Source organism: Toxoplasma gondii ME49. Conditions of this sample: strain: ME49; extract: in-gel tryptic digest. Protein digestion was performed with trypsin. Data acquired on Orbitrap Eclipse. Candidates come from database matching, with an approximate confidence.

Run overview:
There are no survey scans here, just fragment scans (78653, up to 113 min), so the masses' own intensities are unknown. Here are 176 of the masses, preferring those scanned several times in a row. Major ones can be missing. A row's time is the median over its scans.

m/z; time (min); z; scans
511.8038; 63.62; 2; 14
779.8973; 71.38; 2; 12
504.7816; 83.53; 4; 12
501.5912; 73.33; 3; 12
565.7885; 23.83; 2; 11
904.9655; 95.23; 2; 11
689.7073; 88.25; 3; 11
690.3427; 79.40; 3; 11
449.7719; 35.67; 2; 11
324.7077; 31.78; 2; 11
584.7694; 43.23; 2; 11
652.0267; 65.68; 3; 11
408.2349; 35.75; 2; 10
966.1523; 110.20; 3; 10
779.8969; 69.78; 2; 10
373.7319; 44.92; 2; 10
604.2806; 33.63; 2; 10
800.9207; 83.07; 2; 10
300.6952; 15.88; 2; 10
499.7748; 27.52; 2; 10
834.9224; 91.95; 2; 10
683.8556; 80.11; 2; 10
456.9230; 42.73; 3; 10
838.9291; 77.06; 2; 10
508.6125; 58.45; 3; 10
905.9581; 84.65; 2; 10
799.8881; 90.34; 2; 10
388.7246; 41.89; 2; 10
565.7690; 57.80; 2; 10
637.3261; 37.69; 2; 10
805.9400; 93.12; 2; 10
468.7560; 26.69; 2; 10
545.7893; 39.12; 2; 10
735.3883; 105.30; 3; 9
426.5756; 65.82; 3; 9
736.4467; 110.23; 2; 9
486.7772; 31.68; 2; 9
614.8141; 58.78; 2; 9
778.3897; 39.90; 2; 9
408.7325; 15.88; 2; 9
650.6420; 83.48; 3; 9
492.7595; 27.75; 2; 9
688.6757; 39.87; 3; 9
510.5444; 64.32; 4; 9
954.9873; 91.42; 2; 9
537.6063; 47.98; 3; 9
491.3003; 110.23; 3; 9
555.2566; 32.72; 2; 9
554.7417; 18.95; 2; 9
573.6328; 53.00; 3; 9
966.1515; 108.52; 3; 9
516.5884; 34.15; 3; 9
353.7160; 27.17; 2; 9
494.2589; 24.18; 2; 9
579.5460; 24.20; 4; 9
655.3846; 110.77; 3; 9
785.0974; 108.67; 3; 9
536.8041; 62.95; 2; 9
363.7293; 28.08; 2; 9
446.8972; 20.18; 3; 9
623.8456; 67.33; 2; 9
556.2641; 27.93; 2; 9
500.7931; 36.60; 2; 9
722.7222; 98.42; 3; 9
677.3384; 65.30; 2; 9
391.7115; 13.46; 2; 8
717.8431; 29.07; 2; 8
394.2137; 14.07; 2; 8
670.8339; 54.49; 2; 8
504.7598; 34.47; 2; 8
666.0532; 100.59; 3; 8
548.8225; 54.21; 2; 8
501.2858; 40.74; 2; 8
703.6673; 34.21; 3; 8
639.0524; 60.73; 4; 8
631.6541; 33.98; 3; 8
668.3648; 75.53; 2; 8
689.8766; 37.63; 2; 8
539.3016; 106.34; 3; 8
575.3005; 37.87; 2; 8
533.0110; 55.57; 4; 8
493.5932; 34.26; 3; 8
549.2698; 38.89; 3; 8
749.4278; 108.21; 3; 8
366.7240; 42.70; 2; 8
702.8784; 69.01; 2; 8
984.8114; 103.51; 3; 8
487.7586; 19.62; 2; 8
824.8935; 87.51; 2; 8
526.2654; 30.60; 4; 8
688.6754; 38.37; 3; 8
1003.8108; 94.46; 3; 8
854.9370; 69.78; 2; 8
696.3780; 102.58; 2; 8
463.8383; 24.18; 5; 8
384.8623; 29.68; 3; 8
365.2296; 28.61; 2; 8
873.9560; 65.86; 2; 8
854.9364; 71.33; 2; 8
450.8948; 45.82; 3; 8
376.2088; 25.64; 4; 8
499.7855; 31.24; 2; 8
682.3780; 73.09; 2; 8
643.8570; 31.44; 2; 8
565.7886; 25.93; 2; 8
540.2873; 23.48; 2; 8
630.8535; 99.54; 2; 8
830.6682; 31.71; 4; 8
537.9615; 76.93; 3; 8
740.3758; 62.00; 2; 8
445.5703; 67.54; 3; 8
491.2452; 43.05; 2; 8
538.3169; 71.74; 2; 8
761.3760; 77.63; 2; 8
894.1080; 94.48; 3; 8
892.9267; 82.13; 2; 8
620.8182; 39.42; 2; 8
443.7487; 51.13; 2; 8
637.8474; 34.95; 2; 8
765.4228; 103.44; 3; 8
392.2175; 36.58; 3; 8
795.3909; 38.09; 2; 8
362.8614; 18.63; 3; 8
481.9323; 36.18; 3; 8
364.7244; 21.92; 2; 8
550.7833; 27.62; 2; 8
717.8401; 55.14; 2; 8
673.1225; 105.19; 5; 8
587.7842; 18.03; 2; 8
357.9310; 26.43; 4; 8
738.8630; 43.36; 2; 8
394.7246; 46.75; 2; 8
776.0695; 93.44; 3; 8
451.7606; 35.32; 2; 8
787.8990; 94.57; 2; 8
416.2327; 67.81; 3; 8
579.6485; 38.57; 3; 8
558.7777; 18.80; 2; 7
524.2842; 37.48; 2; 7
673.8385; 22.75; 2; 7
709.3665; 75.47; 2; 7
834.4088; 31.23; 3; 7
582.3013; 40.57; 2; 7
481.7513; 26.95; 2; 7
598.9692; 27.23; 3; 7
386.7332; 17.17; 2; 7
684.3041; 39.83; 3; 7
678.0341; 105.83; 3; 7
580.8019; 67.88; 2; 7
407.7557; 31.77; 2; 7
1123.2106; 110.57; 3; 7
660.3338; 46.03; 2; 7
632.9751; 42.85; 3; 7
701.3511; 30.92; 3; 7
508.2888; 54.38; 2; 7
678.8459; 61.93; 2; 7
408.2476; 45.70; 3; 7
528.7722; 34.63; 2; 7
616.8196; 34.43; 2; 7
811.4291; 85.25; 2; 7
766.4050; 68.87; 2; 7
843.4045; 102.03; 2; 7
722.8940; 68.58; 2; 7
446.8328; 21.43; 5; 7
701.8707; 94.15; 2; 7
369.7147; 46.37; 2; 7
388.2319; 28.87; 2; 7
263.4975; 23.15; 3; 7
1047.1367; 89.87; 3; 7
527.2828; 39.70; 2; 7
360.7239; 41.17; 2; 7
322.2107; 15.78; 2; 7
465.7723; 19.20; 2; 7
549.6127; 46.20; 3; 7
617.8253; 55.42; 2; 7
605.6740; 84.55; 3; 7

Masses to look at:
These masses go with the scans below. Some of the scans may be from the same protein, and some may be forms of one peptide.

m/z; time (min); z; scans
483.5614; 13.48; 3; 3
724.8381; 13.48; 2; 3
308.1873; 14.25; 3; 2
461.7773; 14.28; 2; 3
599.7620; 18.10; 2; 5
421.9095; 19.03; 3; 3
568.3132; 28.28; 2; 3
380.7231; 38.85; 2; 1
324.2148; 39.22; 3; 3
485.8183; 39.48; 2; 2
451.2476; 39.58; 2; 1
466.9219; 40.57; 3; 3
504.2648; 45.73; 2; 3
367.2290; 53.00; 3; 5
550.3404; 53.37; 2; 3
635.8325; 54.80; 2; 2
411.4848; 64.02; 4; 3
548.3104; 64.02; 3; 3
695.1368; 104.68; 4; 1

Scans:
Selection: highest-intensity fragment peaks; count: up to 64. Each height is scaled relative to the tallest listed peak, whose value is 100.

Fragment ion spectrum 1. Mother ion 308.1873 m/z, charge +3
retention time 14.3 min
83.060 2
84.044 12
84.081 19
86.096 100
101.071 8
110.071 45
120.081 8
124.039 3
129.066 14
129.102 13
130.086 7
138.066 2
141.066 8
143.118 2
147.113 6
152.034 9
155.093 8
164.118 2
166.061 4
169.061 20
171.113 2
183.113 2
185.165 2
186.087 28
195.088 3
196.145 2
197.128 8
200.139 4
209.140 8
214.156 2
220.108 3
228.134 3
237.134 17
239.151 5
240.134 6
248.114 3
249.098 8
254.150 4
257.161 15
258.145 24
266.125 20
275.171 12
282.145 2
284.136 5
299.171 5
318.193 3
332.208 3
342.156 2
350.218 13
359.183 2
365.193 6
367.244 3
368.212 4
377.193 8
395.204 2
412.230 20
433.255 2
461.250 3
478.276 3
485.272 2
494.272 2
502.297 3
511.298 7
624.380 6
Fragment matches: 147.113 (y1) | 275.171 (y2) | 412.230 (y3) | 511.298 (y4) | 624.380 (y5) | 171.113 (b2) | 299.171 (b3) | 129.102 (y1-H2O) | 130.086 (y1-NH3) | 257.161 (y2-H2O) | 258.145 (y2-NH3) | 395.204 (y3-NH3) | 494.272 (y4-NH3) | 368.212 (y6-NH3^2) | 282.145 (b3-NH3) | 143.118 (a2) | 186.087 (GQ internal) | 209.140 (VH-CO internal) | 237.134 (VH internal) | 266.125 (HQ internal) | 350.218 (LVH internal) | 365.193 (VHQ internal) | 478.276 (QLVH internal) | 84.044 (immonium Q-NH3) | 84.081 (immonium K-NH3) | 86.096 (immonium L/I) | 101.071 (immonium Q) | 110.071 (immonium H)
Possible sequences:
  LGQLVHQK | 99%
Source protein: 60S ribosomal protein L7a (RPL7A, A0A125YW75)

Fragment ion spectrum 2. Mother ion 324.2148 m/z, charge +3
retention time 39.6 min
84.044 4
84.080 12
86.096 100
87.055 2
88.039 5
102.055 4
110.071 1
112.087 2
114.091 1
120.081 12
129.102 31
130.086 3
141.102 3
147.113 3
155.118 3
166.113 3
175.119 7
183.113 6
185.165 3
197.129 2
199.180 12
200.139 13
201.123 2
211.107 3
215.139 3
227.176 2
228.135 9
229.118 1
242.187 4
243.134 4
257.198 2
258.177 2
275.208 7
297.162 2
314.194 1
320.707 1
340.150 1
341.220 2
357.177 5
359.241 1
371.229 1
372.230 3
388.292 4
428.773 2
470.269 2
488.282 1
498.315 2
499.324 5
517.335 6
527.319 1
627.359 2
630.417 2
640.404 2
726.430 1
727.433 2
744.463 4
Fragment matches: 147.113 (y1) | 275.208 (y2) | 388.292 (y3) | 517.335 (y4) | 630.417 (y5) | 744.463 (y6) | 227.176 (b2) | 341.220 (b3) | 129.102 (y1-H2O) | 130.086 (y1-NH3) | 257.198 (y2-H2O) | 499.324 (y4-H2O) | 727.433 (y6-NH3) | 199.180 (a2) | 200.139 (IN-CO internal) | 215.139 (IE-CO internal) | 228.135 (IN internal) | 242.187 (LK internal) | 243.134 (IE internal) | 357.177 (NIE internal) | 371.229 (ELK internal) | 84.044 (immonium E-H2O) | 84.080 (immonium K-NH3) | 86.096 (immonium L/I) | 87.055 (immonium N) | 102.055 (immonium E)
Possible sequences:
  LINIELKK | 99%
Source protein: 60S ribosomal protein L7a (RPL7A, A0A125YW75)

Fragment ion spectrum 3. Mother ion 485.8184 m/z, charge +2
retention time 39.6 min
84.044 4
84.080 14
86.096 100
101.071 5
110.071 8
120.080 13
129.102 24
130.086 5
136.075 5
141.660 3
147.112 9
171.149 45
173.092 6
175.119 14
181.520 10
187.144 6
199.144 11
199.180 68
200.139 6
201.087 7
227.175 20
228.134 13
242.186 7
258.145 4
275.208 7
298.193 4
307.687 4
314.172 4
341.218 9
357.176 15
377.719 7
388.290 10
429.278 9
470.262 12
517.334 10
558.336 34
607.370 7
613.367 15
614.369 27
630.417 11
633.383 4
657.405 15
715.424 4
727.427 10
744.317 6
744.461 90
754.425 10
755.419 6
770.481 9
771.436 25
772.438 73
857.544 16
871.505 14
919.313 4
The same neutral mass as scan 2, in a different charge state and at about the same time. Recurring here: scan 2's b2, b3, y1, y2, y3, y4, y5 and y6.
Fragment matches: 147.112 (y1) | 275.208 (y2) | 388.290 (y3) | 517.334 (y4) | 630.417 (y5) | 744.461 (y6) | 857.544 (y7) | 429.278 (y7^2) | 227.175 (b2) | 341.218 (b3) | 129.102 (y1-H2O) | 130.086 (y1-NH3) | 727.427 (y6-NH3) | 199.180 (a2) | 200.139 (IN-CO internal) | 228.134 (IN internal) | 242.186 (LK internal) | 357.176 (NIE internal) | 470.262 (INIE internal) | 84.044 (immonium E-H2O) | 84.080 (immonium K-NH3) | 86.096 (immonium L/I)
Possible sequences:
  LINIELKK | 99%
Source protein: 60S ribosomal protein L7a (RPL7A, A0A125YW75)

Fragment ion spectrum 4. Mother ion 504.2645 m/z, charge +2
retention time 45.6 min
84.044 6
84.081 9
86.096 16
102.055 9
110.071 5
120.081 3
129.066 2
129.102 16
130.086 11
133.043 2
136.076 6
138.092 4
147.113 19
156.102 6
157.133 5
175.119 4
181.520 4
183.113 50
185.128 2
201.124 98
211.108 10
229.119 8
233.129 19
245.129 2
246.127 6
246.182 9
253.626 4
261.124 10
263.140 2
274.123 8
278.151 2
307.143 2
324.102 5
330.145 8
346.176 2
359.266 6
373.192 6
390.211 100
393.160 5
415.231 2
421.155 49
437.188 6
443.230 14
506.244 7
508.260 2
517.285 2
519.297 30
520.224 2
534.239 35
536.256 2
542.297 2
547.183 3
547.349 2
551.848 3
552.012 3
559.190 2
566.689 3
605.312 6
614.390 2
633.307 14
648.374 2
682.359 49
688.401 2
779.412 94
Fragment matches: 147.113 (y1) | 246.182 (y2) | 359.266 (y3) | 519.297 (y4) | 682.359 (y5) | 779.412 (y6) | 390.211 (y6^2) | 229.119 (b2) | 129.102 (y1-H2O) | 130.086 (y1-NH3) | 211.108 (b2-H2O) | 102.055 (a1) | 201.124 (a2) | 233.129 (PY-CO internal) | 246.127 (C[Carbamidomethyl]I-CO internal) | 261.124 (PY internal) | 274.123 (C[Carbamidomethyl]I internal) | 324.102 (YC[Carbamidomethyl] internal) | 373.192 (C[Carbamidomethyl]IV internal) | 421.155 (PYC[Carbamidomethyl] internal) | 437.188 (YC[Carbamidomethyl]I internal) | 520.224 (VPYC[Carbamidomethyl] internal) | 534.239 (PYC[Carbamidomethyl]I internal) | 536.256 (YC[Carbamidomethyl]IV internal) | 633.307 (PYC[Carbamidomethyl]IV internal) | 84.044 (immonium E-H2O) | 84.081 (immonium K-NH3) | 86.096 (immonium L/I) | 133.043 (immonium C(cam)) | 136.076 (immonium Y)
Possible sequences:
  EVPYC[Carbamidomethyl]IVK | 99%
Source protein: 60S ribosomal protein L7a (RPL7A, A0A125YW75)

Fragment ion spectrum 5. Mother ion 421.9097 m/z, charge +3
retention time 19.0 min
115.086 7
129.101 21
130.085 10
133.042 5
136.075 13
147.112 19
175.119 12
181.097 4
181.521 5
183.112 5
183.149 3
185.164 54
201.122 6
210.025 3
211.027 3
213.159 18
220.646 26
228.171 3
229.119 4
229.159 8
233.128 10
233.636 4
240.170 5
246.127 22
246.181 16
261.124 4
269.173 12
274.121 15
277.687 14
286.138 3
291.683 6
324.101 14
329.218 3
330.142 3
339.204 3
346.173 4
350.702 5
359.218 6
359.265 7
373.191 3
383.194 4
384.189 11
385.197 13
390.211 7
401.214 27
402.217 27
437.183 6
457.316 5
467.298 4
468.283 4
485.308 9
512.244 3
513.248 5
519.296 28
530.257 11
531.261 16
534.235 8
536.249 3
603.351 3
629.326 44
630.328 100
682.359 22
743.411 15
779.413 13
Against scan 4, the neutral mass is about 256.19 Da heavier. Recurring here: that scan's y1, y2, y3, y4, y5, y6 and y6^2. Shifted by that mass: scan 4's b2 to 485.308 (b4 here).
Fragment matches: 147.112 (y1) | 246.181 (y2) | 359.265 (y3) | 519.296 (y4) | 682.359 (y5) | 779.413 (y6) | 390.211 (y6^2) | 129.101 (b2^2) | 485.308 (b4) | 291.683 (b5^2) | 130.085 (y1-NH3) | 228.171 (y2-H2O) | 240.170 (b2-NH3) | 467.298 (b4-H2O) | 468.283 (b4-NH3) | 457.316 (a4) | 373.191 (C[Carbamidomethyl]IV internal) | 437.183 (YC[Carbamidomethyl]I internal) | 534.235 (PYC[Carbamidomethyl]I internal) | 133.042 (immonium C(cam)) | 136.075 (immonium Y)
Possible sequences:
  KKEVPYC[Carbamidomethyl]IVK | 99%
Source protein: 60S ribosomal protein L7a (RPL7A, A0A125YW75)

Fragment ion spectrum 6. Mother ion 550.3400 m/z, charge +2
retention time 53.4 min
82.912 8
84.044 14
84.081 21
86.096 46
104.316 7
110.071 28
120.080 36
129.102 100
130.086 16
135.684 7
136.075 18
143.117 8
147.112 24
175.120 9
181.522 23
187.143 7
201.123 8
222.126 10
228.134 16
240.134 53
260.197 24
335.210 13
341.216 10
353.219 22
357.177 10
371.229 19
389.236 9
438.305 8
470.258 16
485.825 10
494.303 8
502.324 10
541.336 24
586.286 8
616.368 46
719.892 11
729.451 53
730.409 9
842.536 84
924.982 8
Fragment matches: 147.112 (y1) | 260.197 (y2) | 389.236 (y3) | 502.324 (y4) | 616.368 (y5) | 729.451 (y6) | 842.536 (y7) | 485.825 (y8^2) | 371.229 (b3) | 129.102 (y1-H2O) | 130.086 (y1-NH3) | 240.134 (b2-H2O) | 353.219 (b3-H2O) | 541.336 (p-H2O^2) | 228.134 (IN internal) | 341.216 (LIN internal) | 357.177 (NIE internal) | 470.258 (INIE internal) | 84.044 (immonium E-H2O) | 84.081 (immonium K-NH3) | 86.096 (immonium L/I)
Possible sequences:
  EKLINIELK | 99%
Source protein: 60S ribosomal protein L7a (RPL7A, A0A125YW75)

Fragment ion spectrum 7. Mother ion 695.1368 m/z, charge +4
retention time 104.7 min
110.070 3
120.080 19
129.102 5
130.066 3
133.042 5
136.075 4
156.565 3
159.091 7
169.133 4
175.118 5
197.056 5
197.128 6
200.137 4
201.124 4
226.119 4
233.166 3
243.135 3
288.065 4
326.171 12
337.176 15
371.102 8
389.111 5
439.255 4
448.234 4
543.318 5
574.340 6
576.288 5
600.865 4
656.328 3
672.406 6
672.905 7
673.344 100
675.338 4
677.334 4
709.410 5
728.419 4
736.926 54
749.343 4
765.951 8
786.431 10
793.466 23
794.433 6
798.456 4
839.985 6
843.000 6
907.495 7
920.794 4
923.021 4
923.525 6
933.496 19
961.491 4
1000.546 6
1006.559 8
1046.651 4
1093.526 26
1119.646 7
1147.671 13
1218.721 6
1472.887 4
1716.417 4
Fragment matches: 175.118 (y1) | 448.234 (y3) | 576.288 (y4) | 673.344 (y5) | 337.176 (y5^2) | 786.431 (y6) | 933.496 (y7) | 1093.526 (y8) | 200.137 (b2) | 1046.651 (b10) | 1147.671 (b11) | 574.340 (b11^2) | 672.406 (b13^2) | 736.926 (b14^2) | 793.466 (b15^2) | 843.000 (b16^2) | 923.021 (b17^2) | 656.328 (y5-NH3) | 728.419 (b14-NH3^2) | 169.133 (PV-CO internal) | 197.128 (PV internal) | 201.124 (VT internal) | 226.119 (PQ internal) | 243.135 (EL internal) | 326.171 (PVE internal) | 439.255 (PVEL internal) | 110.070 (immonium H) | 120.080 (immonium F) | 133.042 (immonium C(cam)) | 672.905 (b13^2+i) | 923.525 (b17^2+i)
Possible sequences:
  AKLVVIAHDVTPVELVC[Carbamidomethyl]FIPQLC[Carbamidomethyl]R | 99%
Source protein: 60S ribosomal protein L7a (RPL7A, A0A125YW75)

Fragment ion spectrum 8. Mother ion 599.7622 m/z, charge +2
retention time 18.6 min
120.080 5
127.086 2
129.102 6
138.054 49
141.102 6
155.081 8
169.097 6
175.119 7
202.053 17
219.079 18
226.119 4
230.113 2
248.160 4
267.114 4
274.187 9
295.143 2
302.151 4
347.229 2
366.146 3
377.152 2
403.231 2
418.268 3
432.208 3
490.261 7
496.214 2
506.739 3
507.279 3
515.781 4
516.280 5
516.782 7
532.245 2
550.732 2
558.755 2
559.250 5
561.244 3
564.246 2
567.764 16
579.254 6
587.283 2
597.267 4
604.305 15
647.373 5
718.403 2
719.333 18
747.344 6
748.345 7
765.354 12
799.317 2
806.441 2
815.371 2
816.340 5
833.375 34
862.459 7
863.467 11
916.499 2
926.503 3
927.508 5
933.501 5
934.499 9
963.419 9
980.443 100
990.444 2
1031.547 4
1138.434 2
Fragment matches: 175.119 (y1) | 274.187 (y2) | 403.231 (y3) | 490.261 (y4) | 604.305 (y5) | 719.333 (y6) | 833.375 (y7) | 980.443 (y8) | 564.246 (y9^2) | 219.079 (b2) | 366.146 (b3) | 587.283 (y5-NH3) | 815.371 (y7-H2O) | 816.340 (y7-NH3) | 963.419 (y8-NH3) | 532.245 (y9-CH4SO^2) | 155.081 (b2-CH4SO) | 302.151 (b3-CH4SO) | 567.764 (p-CH4SO^2) | 120.080 (immonium F)
Possible sequences:
  AM[Oxidation]FNDNSEVR | 99%
Source protein: 60S ribosomal protein L7a (RPL7A, A0A125YW75)
Further peaks fit a co-eluting peptide: EAGHTTPAPAGSATQAVTK/3 at m/z 598.97, with 248.160 (y2) | 347.229 (y3) | 418.268 (y4) | 496.214 (b5) | 647.373 (y6) | 765.354 (b8) | 862.459 (y9) | 933.501 (y10)

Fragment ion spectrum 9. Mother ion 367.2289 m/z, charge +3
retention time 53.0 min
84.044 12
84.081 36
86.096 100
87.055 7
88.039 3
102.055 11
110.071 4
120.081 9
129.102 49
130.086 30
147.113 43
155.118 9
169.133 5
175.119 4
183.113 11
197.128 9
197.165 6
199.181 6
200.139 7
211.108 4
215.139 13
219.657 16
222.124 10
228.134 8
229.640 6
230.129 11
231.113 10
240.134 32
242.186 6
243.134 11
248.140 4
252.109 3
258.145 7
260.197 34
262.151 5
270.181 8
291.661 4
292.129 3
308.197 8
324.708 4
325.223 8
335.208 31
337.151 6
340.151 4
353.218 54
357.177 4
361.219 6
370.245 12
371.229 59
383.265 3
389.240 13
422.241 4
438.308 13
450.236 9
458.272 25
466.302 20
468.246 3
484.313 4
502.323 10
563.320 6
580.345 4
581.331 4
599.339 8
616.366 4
The same neutral mass as scan 6, at another charge and at about the same time. The peaks in common include scan 6's b3, y1, y2, y3, y4 and y5.
Fragment matches: 147.113 (y1) | 260.197 (y2) | 389.240 (y3) | 502.323 (y4) | 616.366 (y5) | 258.145 (b2) | 371.229 (b3) | 484.313 (b4) | 129.102 (y1-H2O) | 130.086 (y1-NH3) | 242.186 (y2-H2O) | 599.339 (y5-NH3) | 240.134 (b2-H2O) | 353.218 (b3-H2O) | 466.302 (b4-H2O) | 580.345 (b5-H2O) | 581.331 (b5-NH3) | 102.055 (a1) | 200.139 (IN-CO internal) | 215.139 (IE-CO internal) | 228.134 (IN internal) | 243.134 (IE internal) | 357.177 (NIE internal) | 84.044 (immonium E-H2O) | 84.081 (immonium K-NH3) | 86.096 (immonium L/I) | 87.055 (immonium N)
Possible sequences:
  EKLINIELK | 99%
Source protein: 60S ribosomal protein L7a (RPL7A, A0A125YW75)

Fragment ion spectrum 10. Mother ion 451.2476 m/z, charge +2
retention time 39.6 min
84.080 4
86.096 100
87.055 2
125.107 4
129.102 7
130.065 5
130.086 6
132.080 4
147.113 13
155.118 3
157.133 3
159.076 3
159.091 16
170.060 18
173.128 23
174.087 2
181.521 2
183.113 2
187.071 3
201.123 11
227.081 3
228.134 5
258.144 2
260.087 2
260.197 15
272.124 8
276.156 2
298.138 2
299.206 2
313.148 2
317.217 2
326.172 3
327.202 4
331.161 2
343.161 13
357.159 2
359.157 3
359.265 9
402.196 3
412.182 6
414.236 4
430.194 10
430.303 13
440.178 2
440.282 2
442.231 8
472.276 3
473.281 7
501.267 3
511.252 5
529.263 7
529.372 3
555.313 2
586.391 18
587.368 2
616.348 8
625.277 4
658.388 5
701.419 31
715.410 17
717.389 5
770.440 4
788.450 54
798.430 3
Fragment matches: 147.113 (y1) | 260.197 (y2) | 317.217 (y3) | 658.388 (y7) | 715.410 (y8) | 129.102 (y1-H2O) | 130.086 (y1-NH3) | 299.206 (y3-H2O) | 414.236 (y4-NH3) | 625.277 (b7-NH3) | 228.134 (GGI internal) | 84.080 (immonium K-NH3) | 86.096 (immonium L/I) | 87.055 (immonium N) | 159.091 (immonium W)
Possible sequences:
  WGGGINGIK | 99%
Source protein: 60S ribosomal protein L7a (RPL7A, A0A125YW75)

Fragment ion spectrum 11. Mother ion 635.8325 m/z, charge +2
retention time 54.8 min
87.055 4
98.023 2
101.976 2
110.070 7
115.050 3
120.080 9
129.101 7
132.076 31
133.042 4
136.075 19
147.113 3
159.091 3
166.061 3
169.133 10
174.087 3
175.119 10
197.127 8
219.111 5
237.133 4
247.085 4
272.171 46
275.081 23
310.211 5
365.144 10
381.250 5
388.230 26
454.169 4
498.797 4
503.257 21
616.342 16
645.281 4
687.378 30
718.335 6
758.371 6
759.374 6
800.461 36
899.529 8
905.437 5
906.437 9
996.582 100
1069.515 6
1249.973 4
Fragment matches: 175.119 (y1) | 388.230 (y3) | 503.257 (y4) | 616.342 (y5) | 687.378 (y6) | 800.461 (y7) | 899.529 (y8) | 996.582 (y9) | 498.797 (y9^2) | 275.081 (b2) | 87.055 (a1) | 247.085 (a2) | 169.133 (PV-CO internal) | 197.127 (PV internal) | 310.211 (PVL internal) | 381.250 (PVLA internal) | 133.042 (immonium C(cam))
Possible sequences:
  NC[Carbamidomethyl]PVLAIDNVR | 99%
Source protein: 60S ribosomal protein L7a (RPL7A, A0A125YW75)

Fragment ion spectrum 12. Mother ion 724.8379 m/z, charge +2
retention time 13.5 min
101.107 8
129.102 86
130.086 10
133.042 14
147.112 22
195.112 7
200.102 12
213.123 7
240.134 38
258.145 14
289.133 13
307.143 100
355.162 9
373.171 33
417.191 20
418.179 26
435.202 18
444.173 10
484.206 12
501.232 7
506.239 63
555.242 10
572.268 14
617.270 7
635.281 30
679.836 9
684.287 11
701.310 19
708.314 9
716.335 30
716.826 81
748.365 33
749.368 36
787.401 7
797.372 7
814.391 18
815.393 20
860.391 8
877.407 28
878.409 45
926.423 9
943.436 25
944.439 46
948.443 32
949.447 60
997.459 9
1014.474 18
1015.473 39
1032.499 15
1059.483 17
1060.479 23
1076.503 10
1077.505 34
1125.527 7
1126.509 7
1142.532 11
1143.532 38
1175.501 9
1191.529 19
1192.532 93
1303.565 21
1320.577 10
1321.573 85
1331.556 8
Fragment matches: 147.112 (y1) | 307.143 (y2) | 435.202 (y3) | 506.239 (y4) | 635.281 (y5) | 748.365 (y6) | 877.407 (y7) | 948.443 (y8) | 1076.503 (y9) | 1191.529 (y10) | 1320.577 (y11) | 258.145 (b2) | 373.171 (b3) | 501.232 (b4) | 572.268 (b5) | 701.310 (b6) | 814.391 (b7) | 943.436 (b8) | 1014.474 (b9) | 1142.532 (b10) | 129.102 (y1-H2O) | 130.086 (y1-NH3) | 289.133 (y2-H2O) | 417.191 (y3-H2O) | 418.179 (y3-NH3) | 617.270 (y5-H2O) | 1059.483 (y9-NH3) | 240.134 (b2-H2O) | 355.162 (b3-H2O) | 484.206 (b4-NH3) | 555.242 (b5-NH3) | 684.287 (b6-NH3) | 797.372 (b7-NH3) | 101.107 (a1) | 200.102 (QA internal) | 444.173 (EDQA internal) | 133.042 (immonium C(cam))
Possible sequences:
  KEDQAELEAQC[Carbamidomethyl]K | 99%
Source protein: 60S ribosomal protein L7a (RPL7A, A0A125YW75)

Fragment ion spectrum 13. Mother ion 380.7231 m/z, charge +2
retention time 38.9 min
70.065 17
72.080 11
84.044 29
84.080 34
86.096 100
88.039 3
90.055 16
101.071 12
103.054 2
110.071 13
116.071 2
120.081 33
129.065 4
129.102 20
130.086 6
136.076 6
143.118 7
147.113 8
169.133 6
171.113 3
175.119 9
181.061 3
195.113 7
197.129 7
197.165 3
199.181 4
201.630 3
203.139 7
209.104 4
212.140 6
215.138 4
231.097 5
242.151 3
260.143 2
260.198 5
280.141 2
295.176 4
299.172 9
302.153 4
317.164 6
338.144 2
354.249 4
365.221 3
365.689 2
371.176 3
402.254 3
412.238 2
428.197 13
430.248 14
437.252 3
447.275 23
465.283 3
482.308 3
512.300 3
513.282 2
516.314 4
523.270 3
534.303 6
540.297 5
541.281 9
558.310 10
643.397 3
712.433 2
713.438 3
Fragment matches: 90.055 (y1) | 203.139 (y2) | 260.143 (b2) | 317.164 (b3) | 430.248 (b4) | 558.310 (b5) | 412.238 (b4-H2O) | 540.297 (b5-H2O) | 541.281 (b5-NH3) | 402.254 (a4) | 299.172 (GLQ internal) | 302.153 (MGL internal) | 84.044 (immonium Q-NH3) | 84.080 (immonium K-NH3) | 86.096 (immonium L/I) | 101.071 (immonium Q)
Possible sequences:
  KMGLQLA | 99%
Source protein: 60S ribosomal protein L7a (RPL7A, A0A125YW75)

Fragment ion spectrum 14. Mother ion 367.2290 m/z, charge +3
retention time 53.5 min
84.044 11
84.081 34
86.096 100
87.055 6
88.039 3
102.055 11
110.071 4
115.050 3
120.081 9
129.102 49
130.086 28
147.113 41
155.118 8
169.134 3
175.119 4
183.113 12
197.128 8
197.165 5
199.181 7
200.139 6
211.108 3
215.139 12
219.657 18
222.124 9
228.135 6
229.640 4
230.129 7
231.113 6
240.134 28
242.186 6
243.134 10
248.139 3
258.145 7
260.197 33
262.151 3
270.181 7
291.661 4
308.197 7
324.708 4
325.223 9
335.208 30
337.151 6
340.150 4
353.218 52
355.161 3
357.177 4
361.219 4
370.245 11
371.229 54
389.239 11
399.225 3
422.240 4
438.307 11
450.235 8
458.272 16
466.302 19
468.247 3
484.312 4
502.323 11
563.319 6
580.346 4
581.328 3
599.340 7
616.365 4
The same neutral mass as scan 6, in a different charge state and at about the same time. Recurring here: scan 6's b3, y1, y2, y3, y4 and y5.
Fragment matches: 147.113 (y1) | 260.197 (y2) | 389.239 (y3) | 502.323 (y4) | 616.365 (y5) | 258.145 (b2) | 371.229 (b3) | 484.312 (b4) | 129.102 (y1-H2O) | 130.086 (y1-NH3) | 242.186 (y2-H2O) | 599.340 (y5-NH3) | 240.134 (b2-H2O) | 353.218 (b3-H2O) | 466.302 (b4-H2O) | 580.346 (b5-H2O) | 581.328 (b5-NH3) | 102.055 (a1) | 200.139 (IN-CO internal) | 215.139 (IE-CO internal) | 228.135 (IN internal) | 243.134 (IE internal) | 357.177 (NIE internal) | 84.044 (immonium E-H2O) | 84.081 (immonium K-NH3) | 86.096 (immonium L/I) | 87.055 (immonium N)
Possible sequences:
  EKLINIELK | 99%
Source protein: 60S ribosomal protein L7a (RPL7A, A0A125YW75)

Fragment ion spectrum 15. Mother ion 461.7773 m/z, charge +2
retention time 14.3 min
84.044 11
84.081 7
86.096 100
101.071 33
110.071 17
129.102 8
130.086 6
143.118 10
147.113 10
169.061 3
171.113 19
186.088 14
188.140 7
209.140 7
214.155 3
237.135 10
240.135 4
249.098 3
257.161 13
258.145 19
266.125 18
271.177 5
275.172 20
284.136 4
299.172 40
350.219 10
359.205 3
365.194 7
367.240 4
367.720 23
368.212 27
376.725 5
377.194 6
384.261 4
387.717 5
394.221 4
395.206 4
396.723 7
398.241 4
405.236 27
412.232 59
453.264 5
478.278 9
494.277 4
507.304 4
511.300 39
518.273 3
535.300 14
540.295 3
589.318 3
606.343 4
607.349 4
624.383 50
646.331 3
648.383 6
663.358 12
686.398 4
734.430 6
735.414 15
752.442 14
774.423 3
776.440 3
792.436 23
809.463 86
Same neutral mass as scan 1, at another charge and at about the same time. The peaks in common include scan 1's b2, b3, y1, y2, y3, y4 and y5.
Fragment matches: 147.113 (y1) | 275.172 (y2) | 412.232 (y3) | 511.300 (y4) | 624.383 (y5) | 752.442 (y6) | 376.725 (y6^2) | 809.463 (y7) | 405.236 (y7^2) | 171.113 (b2) | 299.172 (b3) | 648.383 (b6) | 776.440 (b7) | 129.102 (y1-H2O) | 130.086 (y1-NH3) | 257.161 (y2-H2O) | 258.145 (y2-NH3) | 394.221 (y3-H2O) | 395.206 (y3-NH3) | 494.277 (y4-NH3) | 735.414 (y6-NH3) | 368.212 (y6-NH3^2) | 792.436 (y7-NH3) | 396.723 (y7-NH3^2) | 143.118 (a2) | 271.177 (a3) | 453.264 (p-NH3^2) | 186.088 (GQ internal) | 209.140 (VH-CO internal) | 237.135 (VH internal) | 266.125 (HQ internal) | 350.219 (LVH internal) | 365.194 (VHQ internal) | 398.241 (GQLV internal) | 478.278 (QLVH internal) | 84.044 (immonium Q-NH3) | 84.081 (immonium K-NH3) | 86.096 (immonium L/I) | 101.071 (immonium Q) | 110.071 (immonium H)
Possible sequences:
  LGQLVHQK | 99%
Source protein: 60S ribosomal protein L7a (RPL7A, A0A125YW75)

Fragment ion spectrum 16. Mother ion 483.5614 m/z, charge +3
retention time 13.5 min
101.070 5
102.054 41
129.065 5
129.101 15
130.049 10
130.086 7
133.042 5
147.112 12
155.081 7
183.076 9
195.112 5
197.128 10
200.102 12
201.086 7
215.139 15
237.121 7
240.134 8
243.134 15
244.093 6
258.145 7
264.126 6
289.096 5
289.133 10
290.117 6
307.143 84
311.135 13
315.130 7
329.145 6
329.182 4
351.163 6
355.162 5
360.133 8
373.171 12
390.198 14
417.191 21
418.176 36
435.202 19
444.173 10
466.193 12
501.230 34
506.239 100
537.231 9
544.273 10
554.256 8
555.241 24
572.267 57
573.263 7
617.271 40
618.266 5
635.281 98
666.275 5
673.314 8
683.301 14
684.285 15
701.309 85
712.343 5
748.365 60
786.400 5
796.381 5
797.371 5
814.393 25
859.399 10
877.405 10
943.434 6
The same neutral mass as scan 12, at another charge and at about the same time. Recurring here: scan 12's b8, y1, y2, y3, y4, y5, y6 and y7.
Fragment matches: 147.112 (y1) | 307.143 (y2) | 435.202 (y3) | 506.239 (y4) | 635.281 (y5) | 748.365 (y6) | 877.405 (y7) | 258.145 (b2) | 373.171 (b3) | 501.230 (b4) | 572.267 (b5) | 701.309 (b6) | 814.393 (b7) | 943.434 (b8) | 129.101 (y1-H2O) | 130.086 (y1-NH3) | 289.133 (y2-H2O) | 290.117 (y2-NH3) | 417.191 (y3-H2O) | 418.176 (y3-NH3) | 617.271 (y5-H2O) | 859.399 (y7-H2O) | 240.134 (b2-H2O) | 355.162 (b3-H2O) | 554.256 (b5-H2O) | 555.241 (b5-NH3) | 683.301 (b6-H2O) | 684.285 (b6-NH3) | 796.381 (b7-H2O) | 797.371 (b7-NH3) | 544.273 (a5) | 673.314 (a6) | 786.400 (a7) | 183.076 (AE-H2O internal) | 200.102 (QA internal) | 201.086 (AE internal) | 215.139 (EL-CO internal) | 243.134 (EL internal) | 244.093 (DQ internal) | 289.096 (QC[Carbamidomethyl] internal) | 311.135 (QAE-H2O internal) | 315.130 (DQA internal) | 329.145 (QAE internal) | 360.133 (AQC[Carbamidomethyl] internal) | 444.173 (EDQA internal) | 101.070 (immonium Q) | 102.054 (immonium E) | 133.042 (immonium C(cam))
Possible sequences:
  KEDQAELEAQC[Carbamidomethyl]K | 99%
Source protein: 60S ribosomal protein L7a (RPL7A, A0A125YW75)

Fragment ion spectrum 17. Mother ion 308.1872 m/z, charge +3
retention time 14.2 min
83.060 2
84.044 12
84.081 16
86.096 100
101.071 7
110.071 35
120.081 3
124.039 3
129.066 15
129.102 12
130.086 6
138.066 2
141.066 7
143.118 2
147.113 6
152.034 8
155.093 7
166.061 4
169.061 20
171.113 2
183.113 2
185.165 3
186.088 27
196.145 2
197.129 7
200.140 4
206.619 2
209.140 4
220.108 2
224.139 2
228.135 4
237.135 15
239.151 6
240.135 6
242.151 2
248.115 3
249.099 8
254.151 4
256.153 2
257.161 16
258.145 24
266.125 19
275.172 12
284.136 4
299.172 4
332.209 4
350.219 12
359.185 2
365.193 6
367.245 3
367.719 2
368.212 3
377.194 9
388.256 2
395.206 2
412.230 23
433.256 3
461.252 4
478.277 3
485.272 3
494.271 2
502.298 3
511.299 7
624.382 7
The same neutral mass as scan 15, in a different charge state and at about the same time. Shared peaks include scan 15's b2, b3, y1, y2, y3, y4 and y5.
Fragment matches: 147.113 (y1) | 275.172 (y2) | 412.230 (y3) | 206.619 (y3^2) | 511.299 (y4) | 256.153 (y4^2) | 624.382 (y5) | 171.113 (b2) | 299.172 (b3) | 129.102 (y1-H2O) | 130.086 (y1-NH3) | 257.161 (y2-H2O) | 258.145 (y2-NH3) | 395.206 (y3-NH3) | 494.271 (y4-NH3) | 368.212 (y6-NH3^2) | 143.118 (a2) | 186.088 (GQ internal) | 209.140 (VH-CO internal) | 237.135 (VH internal) | 242.151 (QL internal) | 266.125 (HQ internal) | 350.219 (LVH internal) | 365.193 (VHQ internal) | 478.277 (QLVH internal) | 84.044 (immonium Q-NH3) | 84.081 (immonium K-NH3) | 86.096 (immonium L/I) | 101.071 (immonium Q) | 110.071 (immonium H)
Possible sequences:
  LGQLVHQK | 99%
Source protein: 60S ribosomal protein L7a (RPL7A, A0A125YW75)

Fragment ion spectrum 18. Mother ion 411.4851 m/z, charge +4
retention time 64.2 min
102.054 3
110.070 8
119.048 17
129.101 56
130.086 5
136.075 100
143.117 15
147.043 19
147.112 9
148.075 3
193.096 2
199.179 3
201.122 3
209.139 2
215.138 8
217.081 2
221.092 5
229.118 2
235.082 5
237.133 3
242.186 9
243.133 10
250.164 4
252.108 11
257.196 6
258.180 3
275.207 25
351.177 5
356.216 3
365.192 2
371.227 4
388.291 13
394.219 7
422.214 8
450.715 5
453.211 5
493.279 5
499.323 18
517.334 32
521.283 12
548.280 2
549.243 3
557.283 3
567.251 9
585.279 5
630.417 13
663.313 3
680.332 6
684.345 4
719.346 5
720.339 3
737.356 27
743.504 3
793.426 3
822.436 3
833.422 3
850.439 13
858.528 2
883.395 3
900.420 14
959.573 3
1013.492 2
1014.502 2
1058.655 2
Fragment matches: 147.112 (y1) | 275.207 (y2) | 388.291 (y3) | 517.334 (y4) | 630.417 (y5) | 743.504 (y6) | 858.528 (y7) | 959.573 (y8) | 221.092 (b2) | 585.279 (b5) | 684.345 (b6) | 900.420 (b8) | 450.715 (b8^2) | 129.101 (y1-H2O) | 130.086 (y1-NH3) | 257.196 (y2-H2O) | 258.180 (y2-NH3) | 499.323 (y4-H2O) | 250.164 (y4-H2O^2) | 883.395 (b8-NH3) | 193.096 (a2) | 557.283 (a5) | 201.122 (VT internal) | 209.139 (HV-CO internal) | 215.138 (IE-CO internal) | 217.081 (TD internal) | 229.118 (DL internal) | 237.133 (HV internal) | 242.186 (IK internal) | 243.133 (IE internal) | 252.108 (NH internal) | 351.177 (NHV internal) | 356.216 (LIE internal) | 365.192 (INH internal) | 371.227 (EIK internal) | 422.214 (GINH internal) | 453.211 (HVTD internal) | 102.054 (immonium E) | 110.070 (immonium H) | 136.075 (immonium Y)
Possible sequences:
  YGINHVTDLIEIKK | 99%
Source protein: 60S ribosomal protein L7a (RPL7A, A0A125YW75)

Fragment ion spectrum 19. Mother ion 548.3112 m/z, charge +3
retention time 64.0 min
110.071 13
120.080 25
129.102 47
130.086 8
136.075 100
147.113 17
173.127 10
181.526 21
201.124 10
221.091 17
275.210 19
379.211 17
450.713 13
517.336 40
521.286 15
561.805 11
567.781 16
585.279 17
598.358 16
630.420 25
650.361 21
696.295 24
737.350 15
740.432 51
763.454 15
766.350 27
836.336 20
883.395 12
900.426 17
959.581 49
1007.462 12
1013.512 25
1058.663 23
Same neutral mass as scan 18, at another charge and at about the same time. The peaks in common include scan 18's b5, b8, b8^2, y1, y2, y4, y5 and y8.
Fragment matches: 147.113 (y1) | 275.210 (y2) | 517.336 (y4) | 630.420 (y5) | 959.581 (y8) | 1058.663 (y9) | 598.358 (y10^2) | 740.432 (y13^2) | 221.091 (b2) | 585.279 (b5) | 900.426 (b8) | 450.713 (b8^2) | 1013.512 (b9) | 129.102 (y1-H2O) | 130.086 (y1-NH3) | 883.395 (b8-NH3) | 201.124 (VT internal) | 110.071 (immonium H) | 136.075 (immonium Y)
Possible sequences:
  YGINHVTDLIEIKK | 99%
Source protein: 60S ribosomal protein L7a (RPL7A, A0A125YW75)

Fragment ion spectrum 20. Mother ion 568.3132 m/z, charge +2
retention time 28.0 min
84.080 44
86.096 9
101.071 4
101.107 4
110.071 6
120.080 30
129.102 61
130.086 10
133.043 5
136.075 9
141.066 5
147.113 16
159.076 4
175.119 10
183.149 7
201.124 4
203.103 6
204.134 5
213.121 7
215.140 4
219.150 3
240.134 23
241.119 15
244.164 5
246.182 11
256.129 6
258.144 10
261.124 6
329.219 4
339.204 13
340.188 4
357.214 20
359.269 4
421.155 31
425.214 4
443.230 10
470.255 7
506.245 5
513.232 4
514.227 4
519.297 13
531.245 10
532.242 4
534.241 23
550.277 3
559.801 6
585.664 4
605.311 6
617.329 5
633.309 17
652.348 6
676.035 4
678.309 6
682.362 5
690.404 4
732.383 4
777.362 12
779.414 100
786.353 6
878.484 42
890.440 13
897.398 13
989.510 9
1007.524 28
Compared with scan 5, the neutral mass is about 128.10 Da lighter. Shared peaks include that scan's y1, y2, y3, y4, y5 and y6. Moved by the same mass: that scan's b4 to 357.214 (b3 here).
Fragment matches: 147.113 (y1) | 246.182 (y2) | 359.269 (y3) | 519.297 (y4) | 682.362 (y5) | 779.414 (y6) | 878.484 (y7) | 1007.524 (y8) | 258.144 (b2) | 357.214 (b3) | 617.329 (b5) | 777.362 (b6) | 890.440 (b7) | 989.510 (b8) | 129.102 (y1-H2O) | 130.086 (y1-NH3) | 240.134 (b2-H2O) | 241.119 (b2-NH3) | 339.204 (b3-H2O) | 340.188 (b3-NH3) | 101.107 (a1) | 329.219 (a3) | 559.801 (p-NH3^2) | 261.124 (PY internal) | 421.155 (PYC[Carbamidomethyl] internal) | 534.241 (PYC[Carbamidomethyl]I internal) | 633.309 (PYC[Carbamidomethyl]IV internal) | 84.080 (immonium K-NH3) | 86.096 (immonium L/I) | 133.043 (immonium C(cam)) | 136.075 (immonium Y)
Possible sequences:
  KEVPYC[Carbamidomethyl]IVK | 99%
Source protein: 60S ribosomal protein L7a (RPL7A, A0A125YW75)

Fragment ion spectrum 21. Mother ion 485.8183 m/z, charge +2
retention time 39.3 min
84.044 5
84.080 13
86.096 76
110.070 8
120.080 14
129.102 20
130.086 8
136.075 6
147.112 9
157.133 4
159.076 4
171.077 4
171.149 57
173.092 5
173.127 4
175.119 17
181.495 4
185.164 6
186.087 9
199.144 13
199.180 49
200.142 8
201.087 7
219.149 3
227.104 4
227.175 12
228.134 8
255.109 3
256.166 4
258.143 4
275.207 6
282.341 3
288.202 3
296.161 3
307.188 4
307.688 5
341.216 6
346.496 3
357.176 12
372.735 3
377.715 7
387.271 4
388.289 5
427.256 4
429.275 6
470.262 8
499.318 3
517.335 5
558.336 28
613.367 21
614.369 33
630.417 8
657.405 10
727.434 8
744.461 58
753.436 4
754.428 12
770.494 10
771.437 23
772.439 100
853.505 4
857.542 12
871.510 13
Same precursor as scan 3 and at about the same time. Recurring here: that scan's y1, y2, y3, y4, y5, y6, y7 and y7^2.
Fragment matches: 147.112 (y1) | 275.207 (y2) | 388.289 (y3) | 517.335 (y4) | 630.417 (y5) | 744.461 (y6) | 372.735 (y6^2) | 857.542 (y7) | 429.275 (y7^2) | 227.175 (b2) | 341.216 (b3) | 129.102 (y1-H2O) | 130.086 (y1-NH3) | 499.318 (y4-H2O) | 727.434 (y6-NH3) | 199.180 (a2) | 357.176 (NIE internal) | 470.262 (INIE internal) | 84.044 (immonium E-H2O) | 84.080 (immonium K-NH3) | 86.096 (immonium L/I)
Possible sequences:
  LINIELKK | 99%
Source protein: 60S ribosomal protein L7a (RPL7A, A0A125YW75)

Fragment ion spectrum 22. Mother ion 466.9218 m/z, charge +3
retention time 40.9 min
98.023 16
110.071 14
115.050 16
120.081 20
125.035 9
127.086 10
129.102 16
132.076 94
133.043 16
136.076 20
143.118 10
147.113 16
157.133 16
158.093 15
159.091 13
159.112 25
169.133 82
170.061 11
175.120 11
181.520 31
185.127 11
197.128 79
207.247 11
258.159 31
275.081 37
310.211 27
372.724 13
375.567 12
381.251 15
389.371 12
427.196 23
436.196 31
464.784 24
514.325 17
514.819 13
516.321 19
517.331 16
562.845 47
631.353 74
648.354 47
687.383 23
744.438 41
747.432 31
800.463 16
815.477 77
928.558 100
Relative to scan 11, this peptide measures about 128.09 Da heavier. Shared peaks include that scan's b2. Shifted by that mass: scan 11's y3 to 516.321 (y4 here), y4 to 631.353 (y5 here), y5 to 744.438 (y6 here), y6 to 815.477 (y7 here), y7 to 928.558 (y8 here).
Fragment matches: 147.113 (y1) | 516.321 (y4) | 631.353 (y5) | 744.438 (y6) | 372.724 (y6^2) | 815.477 (y7) | 928.558 (y8) | 464.784 (y8^2) | 514.325 (y9^2) | 562.845 (y10^2) | 375.567 (y10^3) | 275.081 (b2) | 129.102 (y1-H2O) | 310.211 (PVL internal) | 381.251 (PVLA internal) | 133.043 (immonium C(cam))
Possible sequences:
  NC[Carbamidomethyl]PVLAIDNVRK | 99%
Source protein: 60S ribosomal protein L7a (RPL7A, A0A125YW75)

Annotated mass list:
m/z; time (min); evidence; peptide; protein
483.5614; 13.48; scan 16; KEDQAELEAQC[Carbamidomethyl]K; RPL7A
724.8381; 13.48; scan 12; KEDQAELEAQC[Carbamidomethyl]K; RPL7A
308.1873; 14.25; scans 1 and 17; LGQLVHQK; RPL7A
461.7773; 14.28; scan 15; LGQLVHQK; RPL7A
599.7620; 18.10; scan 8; AM[Oxidation]FNDNSEVR; RPL7A
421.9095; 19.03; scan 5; KKEVPYC[Carbamidomethyl]IVK; RPL7A
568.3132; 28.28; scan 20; KEVPYC[Carbamidomethyl]IVK; RPL7A
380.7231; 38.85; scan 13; KMGLQLA; RPL7A
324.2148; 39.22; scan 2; LINIELKK; RPL7A
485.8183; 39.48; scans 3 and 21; LINIELKK; RPL7A
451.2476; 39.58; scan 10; WGGGINGIK; RPL7A
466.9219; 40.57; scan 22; NC[Carbamidomethyl]PVLAIDNVRK; RPL7A
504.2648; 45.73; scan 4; EVPYC[Carbamidomethyl]IVK; RPL7A
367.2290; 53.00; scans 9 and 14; EKLINIELK; RPL7A
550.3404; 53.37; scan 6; EKLINIELK; RPL7A
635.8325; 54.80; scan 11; NC[Carbamidomethyl]PVLAIDNVR; RPL7A
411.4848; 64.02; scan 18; YGINHVTDLIEIKK; RPL7A
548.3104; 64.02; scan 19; YGINHVTDLIEIKK; RPL7A
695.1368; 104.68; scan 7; AKLVVIAHDVTPVELVC[Carbamidomethyl]FIPQLC[Carbamidomethyl]R; RPL7A

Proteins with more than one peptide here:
- Scans 1, 2, 3, 4, 5, 6, 7, 8, 9, 10, 11, 12, 13, 14, 15, 16, 17, 18, 19, 20, 21 and 22: 14 peptides of 60S ribosomal protein L7a (RPL7A, A0A125YW75). These scans cover residues 145-192, 197-227, 231-240, 243-251 and 260-276 of its 276 residues.